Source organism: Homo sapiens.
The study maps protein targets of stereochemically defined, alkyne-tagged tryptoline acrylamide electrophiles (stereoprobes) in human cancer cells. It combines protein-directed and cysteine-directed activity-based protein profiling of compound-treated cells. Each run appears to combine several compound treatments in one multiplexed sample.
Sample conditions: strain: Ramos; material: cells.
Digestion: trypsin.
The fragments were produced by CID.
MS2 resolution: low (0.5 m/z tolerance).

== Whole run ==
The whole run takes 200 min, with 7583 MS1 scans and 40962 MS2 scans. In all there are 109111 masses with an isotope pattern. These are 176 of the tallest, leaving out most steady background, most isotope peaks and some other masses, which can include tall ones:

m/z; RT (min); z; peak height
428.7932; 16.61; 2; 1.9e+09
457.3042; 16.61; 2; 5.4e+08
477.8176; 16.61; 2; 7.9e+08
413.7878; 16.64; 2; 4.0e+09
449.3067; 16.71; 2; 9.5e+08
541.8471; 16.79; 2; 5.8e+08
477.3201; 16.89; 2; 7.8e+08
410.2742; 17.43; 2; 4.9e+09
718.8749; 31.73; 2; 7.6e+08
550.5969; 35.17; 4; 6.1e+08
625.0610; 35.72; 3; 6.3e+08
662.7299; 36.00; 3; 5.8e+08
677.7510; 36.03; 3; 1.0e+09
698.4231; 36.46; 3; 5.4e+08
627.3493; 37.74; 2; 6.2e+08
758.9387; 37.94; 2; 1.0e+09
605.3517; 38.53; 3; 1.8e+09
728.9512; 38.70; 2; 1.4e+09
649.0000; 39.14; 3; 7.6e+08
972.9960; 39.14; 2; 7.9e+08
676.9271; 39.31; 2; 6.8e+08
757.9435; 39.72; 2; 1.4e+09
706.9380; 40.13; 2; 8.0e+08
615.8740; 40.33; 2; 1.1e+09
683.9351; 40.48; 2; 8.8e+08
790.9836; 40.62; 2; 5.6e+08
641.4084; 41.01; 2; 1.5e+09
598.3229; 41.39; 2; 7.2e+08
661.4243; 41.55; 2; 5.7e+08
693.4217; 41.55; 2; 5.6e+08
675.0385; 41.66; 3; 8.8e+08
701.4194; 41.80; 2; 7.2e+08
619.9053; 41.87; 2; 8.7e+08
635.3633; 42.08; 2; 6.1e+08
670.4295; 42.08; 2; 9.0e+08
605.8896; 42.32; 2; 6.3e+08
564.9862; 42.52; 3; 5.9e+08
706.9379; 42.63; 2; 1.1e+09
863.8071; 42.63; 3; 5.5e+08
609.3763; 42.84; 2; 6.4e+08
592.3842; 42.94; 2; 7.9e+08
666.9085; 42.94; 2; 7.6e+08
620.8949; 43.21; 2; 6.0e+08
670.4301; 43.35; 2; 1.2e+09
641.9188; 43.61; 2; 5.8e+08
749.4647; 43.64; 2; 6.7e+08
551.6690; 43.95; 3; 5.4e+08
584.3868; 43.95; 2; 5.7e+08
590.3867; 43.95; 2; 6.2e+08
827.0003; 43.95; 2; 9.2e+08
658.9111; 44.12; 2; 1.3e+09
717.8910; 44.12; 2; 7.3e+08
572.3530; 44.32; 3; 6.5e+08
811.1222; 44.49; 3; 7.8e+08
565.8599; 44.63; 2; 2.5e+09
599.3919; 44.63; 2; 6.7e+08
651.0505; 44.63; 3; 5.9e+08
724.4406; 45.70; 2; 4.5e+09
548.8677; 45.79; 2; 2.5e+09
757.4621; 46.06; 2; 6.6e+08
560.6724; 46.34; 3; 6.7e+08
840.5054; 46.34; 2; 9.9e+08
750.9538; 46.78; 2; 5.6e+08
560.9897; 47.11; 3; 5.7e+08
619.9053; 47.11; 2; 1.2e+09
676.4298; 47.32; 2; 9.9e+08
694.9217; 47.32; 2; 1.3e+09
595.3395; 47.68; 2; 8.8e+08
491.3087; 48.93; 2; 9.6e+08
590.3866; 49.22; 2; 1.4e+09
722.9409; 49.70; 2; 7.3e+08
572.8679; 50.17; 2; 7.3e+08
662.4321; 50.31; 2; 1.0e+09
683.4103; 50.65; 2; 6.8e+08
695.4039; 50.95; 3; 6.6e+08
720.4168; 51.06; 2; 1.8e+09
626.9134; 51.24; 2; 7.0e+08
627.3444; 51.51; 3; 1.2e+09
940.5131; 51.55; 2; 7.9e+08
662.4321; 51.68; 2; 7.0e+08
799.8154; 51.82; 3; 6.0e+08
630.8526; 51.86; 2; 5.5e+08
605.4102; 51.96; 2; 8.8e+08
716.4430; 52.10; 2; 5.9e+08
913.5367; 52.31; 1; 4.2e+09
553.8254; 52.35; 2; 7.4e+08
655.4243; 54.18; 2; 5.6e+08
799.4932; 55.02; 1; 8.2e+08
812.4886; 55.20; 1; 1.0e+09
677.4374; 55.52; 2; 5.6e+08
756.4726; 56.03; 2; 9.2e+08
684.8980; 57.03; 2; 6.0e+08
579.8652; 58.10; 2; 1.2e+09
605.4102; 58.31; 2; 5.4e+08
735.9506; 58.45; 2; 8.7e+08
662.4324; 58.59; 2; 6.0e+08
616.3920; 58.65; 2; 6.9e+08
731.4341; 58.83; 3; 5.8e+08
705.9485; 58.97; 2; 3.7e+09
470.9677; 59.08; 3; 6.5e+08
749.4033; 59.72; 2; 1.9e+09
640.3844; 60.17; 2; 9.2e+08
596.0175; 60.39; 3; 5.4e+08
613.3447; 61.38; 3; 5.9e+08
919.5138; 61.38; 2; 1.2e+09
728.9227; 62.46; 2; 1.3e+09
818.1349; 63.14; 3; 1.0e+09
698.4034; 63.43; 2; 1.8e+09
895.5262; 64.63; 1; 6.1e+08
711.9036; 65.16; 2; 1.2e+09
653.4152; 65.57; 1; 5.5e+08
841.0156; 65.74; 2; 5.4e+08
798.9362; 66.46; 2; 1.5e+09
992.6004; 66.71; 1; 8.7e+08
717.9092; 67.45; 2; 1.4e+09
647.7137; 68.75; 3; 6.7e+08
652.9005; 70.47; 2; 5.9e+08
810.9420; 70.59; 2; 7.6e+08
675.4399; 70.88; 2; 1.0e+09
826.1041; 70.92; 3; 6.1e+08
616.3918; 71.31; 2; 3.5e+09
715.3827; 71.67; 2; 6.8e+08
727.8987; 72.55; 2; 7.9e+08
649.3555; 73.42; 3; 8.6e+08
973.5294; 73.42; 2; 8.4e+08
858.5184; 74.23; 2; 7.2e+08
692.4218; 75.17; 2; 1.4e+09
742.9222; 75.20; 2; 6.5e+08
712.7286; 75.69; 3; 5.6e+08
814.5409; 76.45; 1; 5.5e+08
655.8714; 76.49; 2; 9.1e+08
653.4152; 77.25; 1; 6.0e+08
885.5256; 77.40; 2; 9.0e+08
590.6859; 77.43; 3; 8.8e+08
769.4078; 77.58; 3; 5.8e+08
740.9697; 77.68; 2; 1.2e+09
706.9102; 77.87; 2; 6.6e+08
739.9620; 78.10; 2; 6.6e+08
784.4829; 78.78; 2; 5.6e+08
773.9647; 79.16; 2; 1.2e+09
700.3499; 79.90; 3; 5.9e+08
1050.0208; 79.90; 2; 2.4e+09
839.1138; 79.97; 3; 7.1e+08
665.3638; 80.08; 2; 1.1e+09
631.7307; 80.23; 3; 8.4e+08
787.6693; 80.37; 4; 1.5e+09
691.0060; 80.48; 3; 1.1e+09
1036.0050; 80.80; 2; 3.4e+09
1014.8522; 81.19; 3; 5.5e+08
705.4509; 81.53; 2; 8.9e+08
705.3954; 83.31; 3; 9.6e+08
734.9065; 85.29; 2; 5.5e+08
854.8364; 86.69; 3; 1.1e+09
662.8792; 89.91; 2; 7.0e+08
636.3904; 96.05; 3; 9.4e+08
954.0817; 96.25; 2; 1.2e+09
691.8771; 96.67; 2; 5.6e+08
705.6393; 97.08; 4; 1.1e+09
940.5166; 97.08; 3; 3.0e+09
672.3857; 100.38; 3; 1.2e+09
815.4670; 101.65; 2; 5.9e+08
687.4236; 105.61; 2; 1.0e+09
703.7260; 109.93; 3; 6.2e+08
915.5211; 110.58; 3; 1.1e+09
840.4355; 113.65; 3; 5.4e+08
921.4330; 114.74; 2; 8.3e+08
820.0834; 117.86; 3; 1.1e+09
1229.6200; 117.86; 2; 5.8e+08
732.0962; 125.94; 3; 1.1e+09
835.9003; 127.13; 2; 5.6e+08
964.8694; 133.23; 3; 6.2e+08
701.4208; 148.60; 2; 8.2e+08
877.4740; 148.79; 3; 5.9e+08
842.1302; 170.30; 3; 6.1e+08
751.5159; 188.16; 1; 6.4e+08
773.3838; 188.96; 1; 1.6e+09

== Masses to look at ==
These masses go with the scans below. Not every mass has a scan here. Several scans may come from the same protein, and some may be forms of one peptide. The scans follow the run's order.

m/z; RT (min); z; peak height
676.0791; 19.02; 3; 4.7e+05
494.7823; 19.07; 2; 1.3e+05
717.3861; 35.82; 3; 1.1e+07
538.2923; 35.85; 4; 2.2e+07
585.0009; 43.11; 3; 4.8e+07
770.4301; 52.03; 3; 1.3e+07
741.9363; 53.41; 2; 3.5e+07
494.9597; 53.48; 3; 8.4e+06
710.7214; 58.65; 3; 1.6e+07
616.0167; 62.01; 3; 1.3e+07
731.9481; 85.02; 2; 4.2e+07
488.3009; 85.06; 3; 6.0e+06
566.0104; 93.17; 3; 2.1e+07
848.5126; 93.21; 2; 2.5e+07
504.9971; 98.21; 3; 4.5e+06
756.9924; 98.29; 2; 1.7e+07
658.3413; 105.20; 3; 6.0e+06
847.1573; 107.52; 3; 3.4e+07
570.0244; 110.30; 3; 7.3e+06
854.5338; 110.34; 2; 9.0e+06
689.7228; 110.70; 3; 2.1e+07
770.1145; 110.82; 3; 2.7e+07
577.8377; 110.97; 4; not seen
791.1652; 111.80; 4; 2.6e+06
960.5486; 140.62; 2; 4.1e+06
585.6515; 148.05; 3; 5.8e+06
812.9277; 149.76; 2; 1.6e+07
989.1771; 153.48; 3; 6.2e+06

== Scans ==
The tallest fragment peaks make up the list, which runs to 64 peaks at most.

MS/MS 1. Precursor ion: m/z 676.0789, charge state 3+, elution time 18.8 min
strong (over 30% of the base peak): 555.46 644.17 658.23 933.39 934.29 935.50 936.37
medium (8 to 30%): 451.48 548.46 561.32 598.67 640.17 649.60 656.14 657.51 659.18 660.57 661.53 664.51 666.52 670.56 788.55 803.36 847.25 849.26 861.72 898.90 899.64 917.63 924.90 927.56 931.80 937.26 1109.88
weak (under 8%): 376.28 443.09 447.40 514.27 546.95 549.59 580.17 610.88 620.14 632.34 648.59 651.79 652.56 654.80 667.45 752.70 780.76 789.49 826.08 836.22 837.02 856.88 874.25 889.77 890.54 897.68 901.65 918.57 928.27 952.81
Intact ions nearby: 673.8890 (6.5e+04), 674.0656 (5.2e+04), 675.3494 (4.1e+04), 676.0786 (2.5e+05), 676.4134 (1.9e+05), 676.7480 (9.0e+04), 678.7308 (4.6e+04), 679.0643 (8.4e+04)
Proposed sequence: [TMTpro]-AANVQEPEK[TMTpro]K[TMTpro]
How sure: very strong, 99%
Not ruled out: none
Source protein: Ribosomal RNA processing protein 1 homolog A (RRP1, P56182)
Peak assignments:
ion	m/z
b1+	376.28
b2+	447.40
y1+	451.48
y4++	555.46
b3+	561.32
y5++	620.14
b4+	660.57
b4+ isotope	661.53
p-H2O+++	670.56
b5+ or b9++	788.55
y9++	826.08
b6-H2O+	899.64
b6+	917.63
b6+ isotope	918.57
y4+	1109.88

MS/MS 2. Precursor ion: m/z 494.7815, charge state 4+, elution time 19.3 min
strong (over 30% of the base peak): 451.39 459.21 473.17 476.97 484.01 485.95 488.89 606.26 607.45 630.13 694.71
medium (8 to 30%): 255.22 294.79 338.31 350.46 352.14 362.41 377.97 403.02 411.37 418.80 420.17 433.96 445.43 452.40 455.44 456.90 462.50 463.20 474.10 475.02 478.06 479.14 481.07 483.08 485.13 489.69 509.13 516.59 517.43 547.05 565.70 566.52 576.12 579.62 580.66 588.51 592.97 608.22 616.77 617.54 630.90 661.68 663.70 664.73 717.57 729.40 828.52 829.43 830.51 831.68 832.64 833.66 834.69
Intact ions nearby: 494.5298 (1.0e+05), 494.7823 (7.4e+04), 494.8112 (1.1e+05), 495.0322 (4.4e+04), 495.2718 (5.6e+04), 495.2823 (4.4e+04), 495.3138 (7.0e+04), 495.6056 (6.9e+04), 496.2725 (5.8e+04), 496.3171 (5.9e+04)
Proposed sequence: [TMTpro]-GFPQPILSEDGSRIR
How sure: very weak, 25%
Not ruled out: none
Source protein: Myoferlin (MYOF, Q9NZM1), if the peptide is right
Peak assignments:
ion	m/z
b2+	509.13
b3+	606.26
b10++	694.71

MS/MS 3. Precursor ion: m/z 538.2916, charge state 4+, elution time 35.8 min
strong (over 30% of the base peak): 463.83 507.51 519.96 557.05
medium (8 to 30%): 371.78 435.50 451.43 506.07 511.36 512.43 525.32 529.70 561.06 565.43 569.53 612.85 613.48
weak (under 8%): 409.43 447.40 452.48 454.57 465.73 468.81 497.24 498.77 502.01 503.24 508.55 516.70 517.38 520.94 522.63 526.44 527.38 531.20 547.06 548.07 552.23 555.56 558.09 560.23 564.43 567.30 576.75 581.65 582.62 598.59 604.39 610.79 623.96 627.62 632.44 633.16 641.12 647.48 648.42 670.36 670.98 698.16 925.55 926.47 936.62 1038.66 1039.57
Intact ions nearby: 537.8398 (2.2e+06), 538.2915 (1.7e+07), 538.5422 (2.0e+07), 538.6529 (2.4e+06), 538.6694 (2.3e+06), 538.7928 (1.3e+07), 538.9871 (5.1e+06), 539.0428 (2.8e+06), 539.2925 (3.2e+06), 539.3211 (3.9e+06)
Proposed sequence: DHPALNYNIVSGPPSHK[TMTpro]
How sure: very strong, 99%
Not ruled out: none
Source protein: Serine palmitoyltransferase 1 (SPTLC1, O15269)
Peak assignments:
ion	m/z
y8+++	371.78
y5++	435.50
y1+	451.43
y1+ isotope	452.48
y7++	507.51
b9++	519.96
y8++	557.05
b10++	569.53
b11++	612.85
b6+	648.42
b8+	925.55
b8+ isotope	926.47
b9+	1038.66
b9+ isotope	1039.57

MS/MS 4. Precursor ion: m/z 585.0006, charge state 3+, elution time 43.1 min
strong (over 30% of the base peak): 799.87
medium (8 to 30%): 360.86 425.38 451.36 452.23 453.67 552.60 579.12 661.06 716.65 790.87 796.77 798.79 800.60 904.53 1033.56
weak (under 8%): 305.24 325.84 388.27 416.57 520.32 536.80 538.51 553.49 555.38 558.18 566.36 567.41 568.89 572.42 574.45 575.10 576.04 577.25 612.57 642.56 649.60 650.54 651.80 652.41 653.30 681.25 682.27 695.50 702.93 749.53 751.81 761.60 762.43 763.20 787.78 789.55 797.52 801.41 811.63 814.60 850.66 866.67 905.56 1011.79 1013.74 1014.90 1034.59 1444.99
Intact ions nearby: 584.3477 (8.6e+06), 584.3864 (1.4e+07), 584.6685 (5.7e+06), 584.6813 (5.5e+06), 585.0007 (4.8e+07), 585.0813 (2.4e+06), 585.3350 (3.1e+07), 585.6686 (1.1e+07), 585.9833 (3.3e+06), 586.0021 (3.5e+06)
Proposed sequence: [TMTpro]-SYSFDEIRK[TMTpro]
How sure: very strong, 99%
Not ruled out: none
Source protein: Nicotinamide phosphoribosyltransferase (NAMPT, P43490)
Peak assignments:
ion	m/z
y3++	360.86
y4++	425.38
y1+	451.36
p-H2O+++	579.12
b3+	642.56
b8++	651.80
b4+	789.55
b5+	904.53
b5+ isotope	905.56
b6+	1033.56
b6+ isotope	1034.59

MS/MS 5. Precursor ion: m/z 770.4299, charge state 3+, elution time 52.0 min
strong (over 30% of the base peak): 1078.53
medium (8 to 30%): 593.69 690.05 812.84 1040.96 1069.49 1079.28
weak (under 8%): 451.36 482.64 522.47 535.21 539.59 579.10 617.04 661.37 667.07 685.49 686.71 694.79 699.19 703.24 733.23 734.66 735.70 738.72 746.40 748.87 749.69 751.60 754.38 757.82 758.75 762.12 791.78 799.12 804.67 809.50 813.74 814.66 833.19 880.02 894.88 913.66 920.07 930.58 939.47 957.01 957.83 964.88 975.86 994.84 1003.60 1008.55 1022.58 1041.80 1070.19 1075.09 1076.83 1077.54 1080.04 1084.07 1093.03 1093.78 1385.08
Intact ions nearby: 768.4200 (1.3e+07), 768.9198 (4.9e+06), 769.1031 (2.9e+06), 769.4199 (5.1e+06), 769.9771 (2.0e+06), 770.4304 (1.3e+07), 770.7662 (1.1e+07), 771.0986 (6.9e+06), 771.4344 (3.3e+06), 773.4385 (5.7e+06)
Proposed sequence: [Acetyl]-AESSDK[TMTpro]LYRVEYAK[TMTpro]
How sure: very strong, 99%
Not ruled out: none
Source protein: Poly [ADP-ribose] polymerase 1 (PARP1, P09874)
Peak assignments:
ion	m/z
y1+	451.36
y9+++	593.69
y3+	685.49
b9-H2O++ or y12+++	690.05
b9++	699.19
b11++	812.84
y5+	913.66
y6+	1069.49
b7+	1077.54

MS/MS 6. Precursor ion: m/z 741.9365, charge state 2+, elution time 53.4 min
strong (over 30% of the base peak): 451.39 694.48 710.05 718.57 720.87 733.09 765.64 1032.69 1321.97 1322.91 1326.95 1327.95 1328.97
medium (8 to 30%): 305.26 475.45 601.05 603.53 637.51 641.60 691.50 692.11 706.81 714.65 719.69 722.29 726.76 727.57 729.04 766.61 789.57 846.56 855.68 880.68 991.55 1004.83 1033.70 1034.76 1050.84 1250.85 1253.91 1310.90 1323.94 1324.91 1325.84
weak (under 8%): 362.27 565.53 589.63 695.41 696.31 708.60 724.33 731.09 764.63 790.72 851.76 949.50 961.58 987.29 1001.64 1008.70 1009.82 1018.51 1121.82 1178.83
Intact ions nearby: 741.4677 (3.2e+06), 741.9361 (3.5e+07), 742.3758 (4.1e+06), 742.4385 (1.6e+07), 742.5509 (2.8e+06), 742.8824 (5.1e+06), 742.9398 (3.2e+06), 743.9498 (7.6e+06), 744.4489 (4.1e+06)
Proposed sequence: [TMTpro]-GLQDAGWK[TMTpro]
How sure: very strong, 99%
Not ruled out: none
Source protein: RUS family member 1 (RUSF1, Q96GQ5)
Peak assignments:
ion	m/z
b1+	362.27
y1+	451.39
b2+	475.45
b3+	603.53
y2+	637.51
y3+	694.48
y3+ isotope	695.41
b4+	718.57
b4+ isotope	719.69
p-H2O++	733.09
y4+	765.64
y4+ isotope	766.61
b5+	789.57
b5+ isotope	790.72
b6+	846.56
y5+	880.68
y6-NH3+	991.55
y6+	1008.70
y6+ isotope	1009.82
b7+	1032.69
b7+ isotope	1033.70
y7+	1121.82

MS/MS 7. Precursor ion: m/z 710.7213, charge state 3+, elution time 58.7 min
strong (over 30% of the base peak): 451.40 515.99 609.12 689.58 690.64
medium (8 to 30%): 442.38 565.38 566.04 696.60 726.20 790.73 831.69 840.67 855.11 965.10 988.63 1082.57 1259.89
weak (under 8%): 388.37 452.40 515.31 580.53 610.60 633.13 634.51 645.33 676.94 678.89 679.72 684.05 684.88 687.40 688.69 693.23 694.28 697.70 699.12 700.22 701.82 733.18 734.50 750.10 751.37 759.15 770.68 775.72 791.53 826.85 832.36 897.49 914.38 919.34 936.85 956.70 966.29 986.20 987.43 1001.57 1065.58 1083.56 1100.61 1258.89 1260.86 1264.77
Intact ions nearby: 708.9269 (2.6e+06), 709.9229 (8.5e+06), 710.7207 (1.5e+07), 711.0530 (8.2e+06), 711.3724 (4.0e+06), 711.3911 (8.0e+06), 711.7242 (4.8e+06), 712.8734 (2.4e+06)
Proposed sequence: SNGYEEAYSVFK[TMTpro]K[TMTpro]
How sure: very strong, 99%
Not ruled out: none
Source protein: Platelet-activating factor acetylhydrolase IB subunit beta (PAFAH1B1, P43034)
Peak assignments:
ion	m/z
y2++	442.38
y1+	451.40
y1+ isotope	452.40
y3++	515.99
y4++	565.38
y5++	609.12
y7++	726.20
b7+	751.37
y8++	790.73
b12-H2O++	831.69
b12++	840.67
y9++	855.11
b8+	914.38
y11++	965.10
b9+	1001.57
b10-H2O+	1082.57
b10-H2O+ isotope	1083.56
b10+	1100.61

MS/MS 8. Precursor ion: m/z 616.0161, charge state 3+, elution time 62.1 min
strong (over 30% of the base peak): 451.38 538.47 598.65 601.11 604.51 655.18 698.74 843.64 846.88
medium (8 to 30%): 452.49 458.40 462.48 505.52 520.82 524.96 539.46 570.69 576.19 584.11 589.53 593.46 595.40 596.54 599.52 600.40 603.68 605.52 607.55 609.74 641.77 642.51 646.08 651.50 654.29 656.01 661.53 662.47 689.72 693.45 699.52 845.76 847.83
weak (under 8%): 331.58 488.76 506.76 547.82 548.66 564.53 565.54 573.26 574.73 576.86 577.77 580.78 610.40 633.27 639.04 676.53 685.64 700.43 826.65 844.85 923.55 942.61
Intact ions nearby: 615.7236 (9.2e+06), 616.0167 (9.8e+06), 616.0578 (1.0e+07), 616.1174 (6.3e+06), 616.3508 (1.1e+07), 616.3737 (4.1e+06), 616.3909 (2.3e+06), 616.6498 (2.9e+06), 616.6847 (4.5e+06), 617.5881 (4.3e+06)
Proposed sequence: [TMTpro]-GTLSQMSGELSK[TMTpro]
How sure: strong, 90%
Not ruled out: none
Source protein: Histone-lysine N-methyltransferase SETDB1 (SETDB1, Q15047)
Peak assignments:
ion	m/z
y1+	451.38
y1+ isotope	452.49
b7++	505.52
b8-H2O++	524.96
y2+	538.47
y2+ isotope	539.46
b9-H2O++	589.53
b9++	598.65
b10-H2O++	646.08
y3+	651.50
b10++	655.18
b11++	698.74

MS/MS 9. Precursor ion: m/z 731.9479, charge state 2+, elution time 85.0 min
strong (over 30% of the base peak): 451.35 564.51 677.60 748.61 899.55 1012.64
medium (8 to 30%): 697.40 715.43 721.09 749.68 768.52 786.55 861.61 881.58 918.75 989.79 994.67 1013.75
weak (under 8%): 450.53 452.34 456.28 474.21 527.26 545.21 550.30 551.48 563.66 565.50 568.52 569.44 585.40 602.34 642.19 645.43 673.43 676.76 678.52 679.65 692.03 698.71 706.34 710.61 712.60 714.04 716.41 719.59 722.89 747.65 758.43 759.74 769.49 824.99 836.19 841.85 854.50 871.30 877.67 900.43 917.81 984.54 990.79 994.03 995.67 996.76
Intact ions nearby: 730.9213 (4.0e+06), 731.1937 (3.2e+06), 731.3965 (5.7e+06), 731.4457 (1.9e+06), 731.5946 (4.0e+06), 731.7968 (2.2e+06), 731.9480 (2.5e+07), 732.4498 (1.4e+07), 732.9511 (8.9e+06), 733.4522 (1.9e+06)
Proposed sequence: GTDTVAGLALIK[TMTpro]
How sure: very strong, 99%
Not ruled out: none
Source protein: Nicotinamide phosphoribosyltransferase (NAMPT, P43490)
Peak assignments:
ion	m/z
y1+	451.35
y1+ isotope	452.34
b5-H2O+	456.28
b5+	474.21
b6-H2O+	527.26
y2+	564.51
y2+ isotope	565.50
b7+	602.34
y3+	677.60
y3+ isotope	678.52
b8-H2O+	697.40
b8+	715.43
b8+ isotope	716.41
y4+	748.61
y4+ isotope	749.68
b9-H2O+	768.52
b9-H2O+ isotope	769.49
b9+	786.55
y5+	861.61
b10-H2O+	881.58
b10+	899.55
b10+ isotope	900.43
y6+	918.75
y7+	989.79
y7+ isotope	990.79
b11-H2O+	994.67
b11-H2O+ isotope	995.67
b11+	1012.64
b11+ isotope	1013.75

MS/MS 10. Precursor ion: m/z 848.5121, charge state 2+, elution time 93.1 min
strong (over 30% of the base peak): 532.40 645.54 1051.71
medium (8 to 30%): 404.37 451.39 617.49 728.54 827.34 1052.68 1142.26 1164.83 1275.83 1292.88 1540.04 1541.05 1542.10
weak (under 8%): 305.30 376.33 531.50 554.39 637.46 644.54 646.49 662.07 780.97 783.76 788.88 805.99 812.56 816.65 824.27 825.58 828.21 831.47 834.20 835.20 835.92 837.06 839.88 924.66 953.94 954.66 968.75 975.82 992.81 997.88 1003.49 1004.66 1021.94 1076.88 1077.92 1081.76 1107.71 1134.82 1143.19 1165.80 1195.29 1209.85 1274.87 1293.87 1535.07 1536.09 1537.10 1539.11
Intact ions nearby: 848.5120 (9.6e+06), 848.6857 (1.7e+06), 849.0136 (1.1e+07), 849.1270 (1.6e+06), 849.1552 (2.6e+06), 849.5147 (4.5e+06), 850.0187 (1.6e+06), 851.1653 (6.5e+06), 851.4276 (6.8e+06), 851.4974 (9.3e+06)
Proposed sequence: [TMTpro]-VQLPPEIQLAQR
How sure: very strong, 99%
Not ruled out: none
Source protein: Ribosomal RNA processing protein 1 homolog A (RRP1, P56182)
Peak assignments:
ion	m/z
a1+	376.33
b1+	404.37
b2+	532.40
a3+	617.49
b3+	645.54
b3+ isotope	646.49
y6+	728.54
y8+	954.66
b6+	968.75
y9+	1051.71
y9+ isotope	1052.68
b7+	1081.76
y10+	1164.83
y10+ isotope	1165.80
b8+	1209.85
y11-H2O+	1274.87
y11-NH3+	1275.83
y11+	1292.88
y11+ isotope	1293.87

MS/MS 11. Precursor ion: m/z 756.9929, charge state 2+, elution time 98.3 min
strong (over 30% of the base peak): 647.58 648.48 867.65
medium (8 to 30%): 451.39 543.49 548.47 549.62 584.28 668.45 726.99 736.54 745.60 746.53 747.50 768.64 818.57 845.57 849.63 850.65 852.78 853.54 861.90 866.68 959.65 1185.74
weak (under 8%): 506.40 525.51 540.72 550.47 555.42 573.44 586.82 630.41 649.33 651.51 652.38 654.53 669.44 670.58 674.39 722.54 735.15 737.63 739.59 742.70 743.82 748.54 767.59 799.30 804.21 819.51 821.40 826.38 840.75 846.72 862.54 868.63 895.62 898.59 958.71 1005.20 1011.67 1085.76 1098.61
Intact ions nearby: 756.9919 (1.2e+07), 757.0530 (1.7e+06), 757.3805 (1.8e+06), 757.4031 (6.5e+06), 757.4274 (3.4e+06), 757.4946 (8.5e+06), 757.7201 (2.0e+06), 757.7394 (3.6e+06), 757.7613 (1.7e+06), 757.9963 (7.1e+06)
Proposed sequence: IENVVLVVPVK[TMTpro]
How sure: very strong, 99%
Not ruled out: none
Source protein: Xaa-Pro aminopeptidase 1 (XPNPEP1, Q9NQW7)
Peak assignments:
ion	m/z
y1+	451.39
y2+	550.47
b5+	555.42
y3-NH3+	630.41
y3+	647.58
b6-NH3+	651.51
b6+	668.45
b6+ isotope	669.44
y4+	746.53
b7+	767.59
y5+	845.57
y5+ isotope	846.72
b8-NH3+	849.63
b8+	866.68
y6+	958.71

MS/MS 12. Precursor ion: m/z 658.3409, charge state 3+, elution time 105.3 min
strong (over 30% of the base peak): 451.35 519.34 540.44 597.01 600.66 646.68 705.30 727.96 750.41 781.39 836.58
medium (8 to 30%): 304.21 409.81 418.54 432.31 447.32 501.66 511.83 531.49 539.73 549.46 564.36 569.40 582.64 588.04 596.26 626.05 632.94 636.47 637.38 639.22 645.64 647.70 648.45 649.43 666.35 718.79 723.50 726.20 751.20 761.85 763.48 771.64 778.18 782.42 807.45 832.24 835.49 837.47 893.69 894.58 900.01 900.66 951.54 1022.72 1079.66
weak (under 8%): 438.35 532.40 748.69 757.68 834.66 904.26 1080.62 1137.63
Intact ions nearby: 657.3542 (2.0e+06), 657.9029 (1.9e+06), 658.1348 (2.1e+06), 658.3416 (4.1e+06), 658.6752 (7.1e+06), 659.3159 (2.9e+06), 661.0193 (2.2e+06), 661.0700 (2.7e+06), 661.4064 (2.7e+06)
Proposed sequence: [TMTpro]-IMSSIGEGIDFSQER
How sure: very strong, 99%
Not ruled out: none
Source protein: Ankyrin repeat and SAM domain-containing protein 1A (ANKS1A, Q92625)
Peak assignments:
ion	m/z
y2+	304.21
y3+	432.31
b7++	511.83
y4+	519.34
b8-H2O++ or b2-H2O+	531.49
b8++	540.44
b2+	549.46
y10++	569.40
b9-H2O++	588.04
b9++	597.01
y11++	626.05
b3+	636.47
b10-H2O++	645.64
y5+	666.35
b4+	723.50
b11++	727.96
b12++	771.64
y6+	781.39
y6+ isotope	782.42
b13++	835.49
b5+	836.58
b5+ isotope	837.47
b6+	893.69
y7+	894.58
b14++	900.01
y8+	951.54
b7+	1022.72
b8+	1079.66
y9+	1080.62
y10+	1137.63

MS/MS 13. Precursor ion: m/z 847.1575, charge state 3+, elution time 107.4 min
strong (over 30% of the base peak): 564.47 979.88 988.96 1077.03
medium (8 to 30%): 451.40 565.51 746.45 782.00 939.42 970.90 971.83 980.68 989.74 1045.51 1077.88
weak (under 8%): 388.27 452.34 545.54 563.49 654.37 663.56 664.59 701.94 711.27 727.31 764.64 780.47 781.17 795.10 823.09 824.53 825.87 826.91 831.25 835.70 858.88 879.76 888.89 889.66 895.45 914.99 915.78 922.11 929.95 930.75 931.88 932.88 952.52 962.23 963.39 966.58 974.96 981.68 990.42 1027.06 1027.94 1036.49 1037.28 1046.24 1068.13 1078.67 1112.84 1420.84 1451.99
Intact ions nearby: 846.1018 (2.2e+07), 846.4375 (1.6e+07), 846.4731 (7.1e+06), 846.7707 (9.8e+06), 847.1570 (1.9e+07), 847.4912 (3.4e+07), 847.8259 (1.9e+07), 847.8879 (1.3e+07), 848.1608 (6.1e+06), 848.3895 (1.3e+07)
Proposed sequence: STQAPLIIRPDSGNPLDTVLK[TMTpro]
How sure: very strong, 99%
Not ruled out: none
Source protein: Nicotinamide phosphoribosyltransferase (NAMPT, P43490)
Peak assignments:
ion	m/z
b4+	388.27
y1+	451.40
y1+ isotope	452.34
y2+	564.47
y2+ isotope	565.51
y3+	663.56
y3+ isotope	664.59
y4+	764.64
y12++	780.47
b8+	824.53
b16++	831.25
b18++	939.42
b19-H2O++	979.88
b19++	988.96
b20++	1045.51
y17++	1077.03

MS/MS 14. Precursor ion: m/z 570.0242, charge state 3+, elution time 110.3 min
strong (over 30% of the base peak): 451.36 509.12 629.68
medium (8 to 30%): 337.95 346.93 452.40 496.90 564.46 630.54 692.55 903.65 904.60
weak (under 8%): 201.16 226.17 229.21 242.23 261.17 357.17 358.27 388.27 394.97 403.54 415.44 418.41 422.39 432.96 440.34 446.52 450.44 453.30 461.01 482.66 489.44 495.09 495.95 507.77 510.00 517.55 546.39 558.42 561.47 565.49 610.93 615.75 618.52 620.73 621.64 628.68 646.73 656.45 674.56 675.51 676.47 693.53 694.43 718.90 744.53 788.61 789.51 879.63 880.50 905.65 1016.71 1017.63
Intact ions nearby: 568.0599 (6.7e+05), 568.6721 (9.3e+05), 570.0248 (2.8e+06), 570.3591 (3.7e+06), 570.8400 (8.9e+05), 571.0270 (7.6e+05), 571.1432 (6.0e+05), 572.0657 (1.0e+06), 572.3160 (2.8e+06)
Proposed sequence: [TMTpro]-LAEGLDIQLK[TMTpro]
How sure: very strong, 99%
Not ruled out: none
Source protein: Lysine-specific histone demethylase 2 (KDM1B, Q8NB78)
Peak assignments:
ion	m/z
y3++	346.93
b5++	394.97
y4++	403.54
y1+	451.36
y5++	461.01
b2+	489.44
b7++	509.12
y2+	564.46
y2+ isotope	565.49
b3+	618.52
b9++	629.68
y3-H2O+	674.56
b4+	675.51
b4+ isotope	676.47
y3+	692.55
y3+ isotope	693.53
b5+	788.61
b5+ isotope	789.51
b6+	903.65
b6+ isotope	904.60
b7+	1016.71

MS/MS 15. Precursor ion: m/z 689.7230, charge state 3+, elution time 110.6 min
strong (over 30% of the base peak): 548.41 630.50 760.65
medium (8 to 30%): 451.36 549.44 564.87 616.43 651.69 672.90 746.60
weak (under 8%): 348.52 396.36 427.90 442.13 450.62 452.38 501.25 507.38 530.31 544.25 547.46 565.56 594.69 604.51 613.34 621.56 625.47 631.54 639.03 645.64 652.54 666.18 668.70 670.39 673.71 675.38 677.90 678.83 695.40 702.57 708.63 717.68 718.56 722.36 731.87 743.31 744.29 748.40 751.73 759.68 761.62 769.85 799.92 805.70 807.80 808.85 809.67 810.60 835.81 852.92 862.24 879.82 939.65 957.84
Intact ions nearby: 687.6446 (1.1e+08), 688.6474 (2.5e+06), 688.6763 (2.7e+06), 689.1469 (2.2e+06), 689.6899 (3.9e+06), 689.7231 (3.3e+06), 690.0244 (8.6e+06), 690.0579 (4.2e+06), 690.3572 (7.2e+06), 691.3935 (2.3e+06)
Proposed sequence: [TMTpro]-ETHEVLDMLFPK[TMTpro]
How sure: very strong, 99%
Not ruled out: none
Source protein: RUS family member 1 (RUSF1, Q96GQ5)
Peak assignments:
ion	m/z
y1+	451.36
y1+ isotope	452.38
y2+	548.41
y2+ isotope	549.44
b7++	564.87
b8++	630.50
y3+	695.40
b10++	760.65

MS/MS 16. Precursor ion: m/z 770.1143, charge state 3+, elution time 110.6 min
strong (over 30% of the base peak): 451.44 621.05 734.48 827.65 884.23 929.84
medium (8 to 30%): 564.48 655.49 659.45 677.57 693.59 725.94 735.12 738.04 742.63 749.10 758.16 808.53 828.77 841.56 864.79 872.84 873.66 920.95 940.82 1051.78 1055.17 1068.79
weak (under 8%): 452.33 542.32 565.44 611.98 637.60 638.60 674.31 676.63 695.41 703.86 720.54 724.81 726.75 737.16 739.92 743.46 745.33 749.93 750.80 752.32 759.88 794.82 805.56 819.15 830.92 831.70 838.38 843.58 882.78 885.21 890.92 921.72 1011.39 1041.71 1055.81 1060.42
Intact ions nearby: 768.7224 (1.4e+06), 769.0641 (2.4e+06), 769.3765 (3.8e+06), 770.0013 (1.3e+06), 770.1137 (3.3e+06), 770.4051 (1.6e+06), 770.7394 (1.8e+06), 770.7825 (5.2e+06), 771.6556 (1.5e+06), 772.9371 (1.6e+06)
Proposed sequence: AQNDLIWNIK[TMTpro]DELK[TMTpro]
How sure: very strong, 99%
Not ruled out: none
Source protein: Poly [ADP-ribose] polymerase 1 (PARP1, P09874)
Peak assignments:
ion	m/z
y1+	451.44
y1+ isotope	452.33
b5+	542.32
y2+	564.48
y2+ isotope	565.44
y5++	621.05
b6+	655.49
y6++	677.57
y3+	693.59
y7++	734.48
y4+ or b11++	808.53
y8++	827.65
b7+	841.56
y9++	884.23
b13++	929.84
y10++	940.82
y12++	1055.17
b9+	1068.79

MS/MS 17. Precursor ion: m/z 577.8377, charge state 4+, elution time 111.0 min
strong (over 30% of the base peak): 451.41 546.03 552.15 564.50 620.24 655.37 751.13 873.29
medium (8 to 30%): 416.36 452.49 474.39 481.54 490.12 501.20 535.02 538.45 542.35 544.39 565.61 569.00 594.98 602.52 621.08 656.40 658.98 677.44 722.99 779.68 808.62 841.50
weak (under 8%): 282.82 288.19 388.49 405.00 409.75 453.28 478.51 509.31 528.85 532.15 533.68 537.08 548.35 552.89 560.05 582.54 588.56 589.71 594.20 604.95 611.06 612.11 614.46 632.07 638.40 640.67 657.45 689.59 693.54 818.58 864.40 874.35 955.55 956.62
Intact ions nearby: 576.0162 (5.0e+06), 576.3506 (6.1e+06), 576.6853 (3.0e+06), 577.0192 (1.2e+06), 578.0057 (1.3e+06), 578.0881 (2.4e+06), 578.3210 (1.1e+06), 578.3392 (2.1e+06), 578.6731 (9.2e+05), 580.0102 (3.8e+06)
Same neutral mass as scan 16, in a different charge state and at about the same time. The peaks in common include scan 16's b5+, b6+, b7+, y1+, y2+, y3+ and y6++.
Proposed sequence: AQNDLIWNIK[TMTpro]DELK[TMTpro]
How sure: very strong, 99%
Not ruled out: none
Source protein: Poly [ADP-ribose] polymerase 1 (PARP1, P09874)
Peak assignments:
ion	m/z
y2++	282.82
y1+	451.41
y1+ isotope	452.49
y7+++	490.12
b9++	535.02
b5+	542.35
y8+++	552.15
y2+	564.50
y2+ isotope	565.61
b6-NH3+	638.40
b6+	655.37
b6+ isotope	656.40
y6++	677.44
y3+	693.54
b10++	751.13
y4+ or b11++	808.62
b7+	841.50
b12++	873.29
b8+	955.55
b8+ isotope	956.62

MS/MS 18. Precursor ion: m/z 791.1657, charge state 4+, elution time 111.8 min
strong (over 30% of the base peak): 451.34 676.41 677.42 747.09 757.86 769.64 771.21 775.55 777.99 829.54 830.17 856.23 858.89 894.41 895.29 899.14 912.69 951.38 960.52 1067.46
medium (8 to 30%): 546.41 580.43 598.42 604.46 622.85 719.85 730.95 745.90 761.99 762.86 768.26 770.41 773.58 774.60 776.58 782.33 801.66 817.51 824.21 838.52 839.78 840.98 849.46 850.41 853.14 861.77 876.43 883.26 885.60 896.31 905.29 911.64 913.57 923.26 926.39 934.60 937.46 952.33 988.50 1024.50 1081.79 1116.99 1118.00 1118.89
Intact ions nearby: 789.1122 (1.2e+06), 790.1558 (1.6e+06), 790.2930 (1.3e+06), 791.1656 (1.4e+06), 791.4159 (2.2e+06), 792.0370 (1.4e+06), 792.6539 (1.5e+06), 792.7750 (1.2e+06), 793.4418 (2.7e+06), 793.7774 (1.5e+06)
Proposed sequence: [TMTpro]-LQPFHSTELEDDAIYSVHVPAGLYR
How sure: very strong, 99%
Not ruled out: none
Source protein: ARF GTPase-activating protein GIT1 (GIT1, Q9Y2X7)
Peak assignments:
ion	m/z
y3+	451.34
b2+	546.41
y6+	676.41
y6+ isotope	677.42
y7+	775.55
y7+ isotope	776.58
b11++	801.66
b19+++ or y15-H2O++	829.54
y15++	838.52
b12++	858.89
b13-H2O++ or b21+++	885.60
b13++	894.41
y8+	912.69
y8+ isotope	913.57
b14++	951.38

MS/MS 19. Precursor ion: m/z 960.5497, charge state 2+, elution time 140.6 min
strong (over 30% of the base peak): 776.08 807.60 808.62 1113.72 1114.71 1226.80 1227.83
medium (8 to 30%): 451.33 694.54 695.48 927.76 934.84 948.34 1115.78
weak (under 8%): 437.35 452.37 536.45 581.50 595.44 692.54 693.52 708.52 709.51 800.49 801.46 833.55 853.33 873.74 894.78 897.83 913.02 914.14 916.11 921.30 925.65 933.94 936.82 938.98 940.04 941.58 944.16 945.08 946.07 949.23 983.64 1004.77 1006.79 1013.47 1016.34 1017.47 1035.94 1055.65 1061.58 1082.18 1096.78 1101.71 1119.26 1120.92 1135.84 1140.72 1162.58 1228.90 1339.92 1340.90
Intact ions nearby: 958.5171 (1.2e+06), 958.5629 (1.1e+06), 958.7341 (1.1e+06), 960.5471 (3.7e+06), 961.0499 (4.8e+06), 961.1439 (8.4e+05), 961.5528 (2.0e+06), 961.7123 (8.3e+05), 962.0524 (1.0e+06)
Proposed sequence: VGVDPLIIPTDYWK[TMTpro]
How sure: moderate, 70%
Not ruled out: none
Source protein: Xaa-Pro aminopeptidase 1 (XPNPEP1, Q9NQW7), if the peptide is right
Peak assignments:
ion	m/z
y1+	451.33
y1+ isotope	452.37
b6+	581.50
b7+	694.54
y3+	800.49
b8+	807.60
y6+	1113.72
y7+	1226.80
y8+	1339.92

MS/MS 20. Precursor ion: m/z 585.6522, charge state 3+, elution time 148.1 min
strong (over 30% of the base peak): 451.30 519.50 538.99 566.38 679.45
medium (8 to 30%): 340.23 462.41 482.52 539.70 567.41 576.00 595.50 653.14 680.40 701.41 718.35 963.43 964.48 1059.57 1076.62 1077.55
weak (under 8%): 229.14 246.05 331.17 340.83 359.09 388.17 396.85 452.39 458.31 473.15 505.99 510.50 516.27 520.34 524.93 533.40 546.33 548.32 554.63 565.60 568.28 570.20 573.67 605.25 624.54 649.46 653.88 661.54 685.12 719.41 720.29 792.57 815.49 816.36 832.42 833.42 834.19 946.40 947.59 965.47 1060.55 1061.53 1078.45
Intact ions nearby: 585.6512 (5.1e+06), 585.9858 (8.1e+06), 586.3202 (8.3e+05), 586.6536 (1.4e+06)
Proposed sequence: [TMTpro]-MENYSFLDK[TMTpro]
How sure: strong, 90%
Not ruled out: none
Source protein: Isoform 2 of Malignant T-cell-amplified sequence 1 (MCTS1, Q9ULC4-2)
Peak assignments:
ion	m/z
y3++ or b3++	340.23
y1+	451.30
y1+ isotope	452.39
y6++ or b6++	538.99
y2+	566.38
y2+ isotope	567.41
b7++	595.50
b8++	653.14
y3+	679.45
y3+ isotope	680.40
y6-NH3+ or b6-NH3+	1059.57
y6+ or b6+	1076.62

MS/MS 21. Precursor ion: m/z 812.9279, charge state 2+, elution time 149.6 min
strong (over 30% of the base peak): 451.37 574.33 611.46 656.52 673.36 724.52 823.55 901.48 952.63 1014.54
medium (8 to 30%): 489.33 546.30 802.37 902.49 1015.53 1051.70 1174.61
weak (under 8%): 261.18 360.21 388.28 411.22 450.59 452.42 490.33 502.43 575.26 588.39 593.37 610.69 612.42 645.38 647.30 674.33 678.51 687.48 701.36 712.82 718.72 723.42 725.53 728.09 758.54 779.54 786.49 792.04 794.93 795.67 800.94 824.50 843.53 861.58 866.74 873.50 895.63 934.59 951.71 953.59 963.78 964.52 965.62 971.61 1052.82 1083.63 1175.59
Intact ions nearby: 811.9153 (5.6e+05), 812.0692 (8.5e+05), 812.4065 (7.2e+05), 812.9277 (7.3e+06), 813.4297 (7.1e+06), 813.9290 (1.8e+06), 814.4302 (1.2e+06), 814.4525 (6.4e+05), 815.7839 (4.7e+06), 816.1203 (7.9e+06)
Proposed sequence: unidentified

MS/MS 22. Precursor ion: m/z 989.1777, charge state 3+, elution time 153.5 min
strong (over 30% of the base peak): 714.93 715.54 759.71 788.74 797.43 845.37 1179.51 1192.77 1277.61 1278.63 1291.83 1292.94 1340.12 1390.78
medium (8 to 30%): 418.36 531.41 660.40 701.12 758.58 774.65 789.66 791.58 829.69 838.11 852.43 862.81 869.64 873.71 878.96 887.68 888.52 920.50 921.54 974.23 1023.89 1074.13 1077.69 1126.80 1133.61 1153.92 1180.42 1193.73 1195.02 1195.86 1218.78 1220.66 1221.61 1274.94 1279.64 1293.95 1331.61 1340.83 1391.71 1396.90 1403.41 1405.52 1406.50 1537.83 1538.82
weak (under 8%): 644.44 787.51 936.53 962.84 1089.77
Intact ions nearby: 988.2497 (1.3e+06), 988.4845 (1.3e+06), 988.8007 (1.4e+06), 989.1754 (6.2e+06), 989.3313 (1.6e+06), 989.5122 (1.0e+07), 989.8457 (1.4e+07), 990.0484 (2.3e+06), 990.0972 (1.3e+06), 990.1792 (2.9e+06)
Proposed sequence: [TMTpro]-LLLNGFDDVHFLGSNVMEEQDLR
How sure: very strong, 99%
Not ruled out: none
Source protein: Ankyrin repeat and SAM domain-containing protein 1A (ANKS1A, Q92625)
Peak assignments:
ion	m/z
b1+	418.36
y4+	531.41
b3+	644.44
y5+	660.40
b10++	714.93
b4+	758.58
a5+	787.51
b11++	788.74
y14++	838.11
b12++	845.37
b13++	873.71
y15++	887.68
y7+	920.50
y7+ isotope	921.54
b6+	962.84
b15++	974.23
b16++	1023.89
b7+	1077.69
y9+	1133.61
b18++	1153.92
b8+	1192.77
b8+ isotope	1193.73
y10+	1220.66
y10+ isotope	1221.61
y22++	1274.94
y11+	1277.61
y11+ isotope	1278.63
b9+	1291.83
b21++	1340.12
y12+	1390.78
y12+ isotope	1391.71
y13+	1537.83
y13+ isotope	1538.82

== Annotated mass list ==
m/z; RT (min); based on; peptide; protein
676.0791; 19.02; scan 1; [TMTpro]-AANVQEPEK[TMTpro]K[TMTpro]; RRP1
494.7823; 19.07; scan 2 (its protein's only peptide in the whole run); [TMTpro]-GFPQPILSEDGSRIR (only a guess); MYOF, if the peptide is right (rests on one peptide)
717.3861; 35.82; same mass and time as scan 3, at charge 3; DHPALNYNIVSGPPSHK[TMTpro]; SPTLC1
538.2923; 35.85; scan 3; DHPALNYNIVSGPPSHK[TMTpro]; SPTLC1
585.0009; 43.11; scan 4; [TMTpro]-SYSFDEIRK[TMTpro]; NAMPT
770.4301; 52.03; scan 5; [Acetyl]-AESSDK[TMTpro]LYRVEYAK[TMTpro]; PARP1
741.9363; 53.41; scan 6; [TMTpro]-GLQDAGWK[TMTpro]; RUSF1
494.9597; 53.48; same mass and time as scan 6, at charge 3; [TMTpro]-GLQDAGWK[TMTpro]; RUSF1
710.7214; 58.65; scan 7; SNGYEEAYSVFK[TMTpro]K[TMTpro]; PAFAH1B1
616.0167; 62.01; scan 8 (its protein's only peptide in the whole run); [TMTpro]-GTLSQMSGELSK[TMTpro]; SETDB1 (rests on one peptide)
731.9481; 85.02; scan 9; GTDTVAGLALIK[TMTpro]; NAMPT
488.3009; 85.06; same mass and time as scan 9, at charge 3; GTDTVAGLALIK[TMTpro]; NAMPT
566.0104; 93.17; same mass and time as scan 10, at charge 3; [TMTpro]-VQLPPEIQLAQR; RRP1
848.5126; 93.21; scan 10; [TMTpro]-VQLPPEIQLAQR; RRP1
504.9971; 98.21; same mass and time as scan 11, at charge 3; IENVVLVVPVK[TMTpro]; XPNPEP1
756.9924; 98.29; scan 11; IENVVLVVPVK[TMTpro]; XPNPEP1
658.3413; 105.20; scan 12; [TMTpro]-IMSSIGEGIDFSQER; ANKS1A
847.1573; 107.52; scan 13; STQAPLIIRPDSGNPLDTVLK[TMTpro]; NAMPT
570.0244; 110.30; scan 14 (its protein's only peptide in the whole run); [TMTpro]-LAEGLDIQLK[TMTpro]; KDM1B (rests on one peptide)
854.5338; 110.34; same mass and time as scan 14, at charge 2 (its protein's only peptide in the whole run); [TMTpro]-LAEGLDIQLK[TMTpro]; KDM1B (rests on one peptide)
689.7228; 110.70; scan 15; [TMTpro]-ETHEVLDMLFPK[TMTpro]; RUSF1
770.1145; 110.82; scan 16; AQNDLIWNIK[TMTpro]DELK[TMTpro]; PARP1
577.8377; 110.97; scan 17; AQNDLIWNIK[TMTpro]DELK[TMTpro]; PARP1
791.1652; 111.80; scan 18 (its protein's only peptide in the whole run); [TMTpro]-LQPFHSTELEDDAIYSVHVPAGLYR; GIT1 (rests on one peptide)
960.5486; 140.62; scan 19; VGVDPLIIPTDYWK[TMTpro] (uncertain); XPNPEP1, if the peptide is right
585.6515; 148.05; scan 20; [TMTpro]-MENYSFLDK[TMTpro]; MCTS1
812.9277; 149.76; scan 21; no label; -
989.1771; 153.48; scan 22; [TMTpro]-LLLNGFDDVHFLGSNVMEEQDLR; ANKS1A

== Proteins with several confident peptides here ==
- Scans 1 and 10: 2 peptides of Ribosomal RNA processing protein 1 homolog A (RRP1, P56182). These scans cover residues 5-16 and 447-456 of its 461 residues.
- Scans 4, 9 and 13: 3 peptides of Nicotinamide phosphoribosyltransferase (NAMPT, P43490). These scans cover residues 217-228, 303-323 and 470-478 of its 491 residues.
- Scans 5, 16 and 17: 2 peptides of Poly [ADP-ribose] polymerase 1 (PARP1, P09874). These scans cover residues 2-15 and 240-253 of its 1014 residues.
- Scans 6 and 15: 2 peptides of RUS family member 1 (RUSF1, Q96GQ5). These scans cover residues 422-433 and 437-444 of its 468 residues.
- Scans 12 and 22: 2 peptides of Ankyrin repeat and SAM domain-containing protein 1A (ANKS1A, Q92625). These scans cover residues 674-688 and 717-739 of its 1134 residues.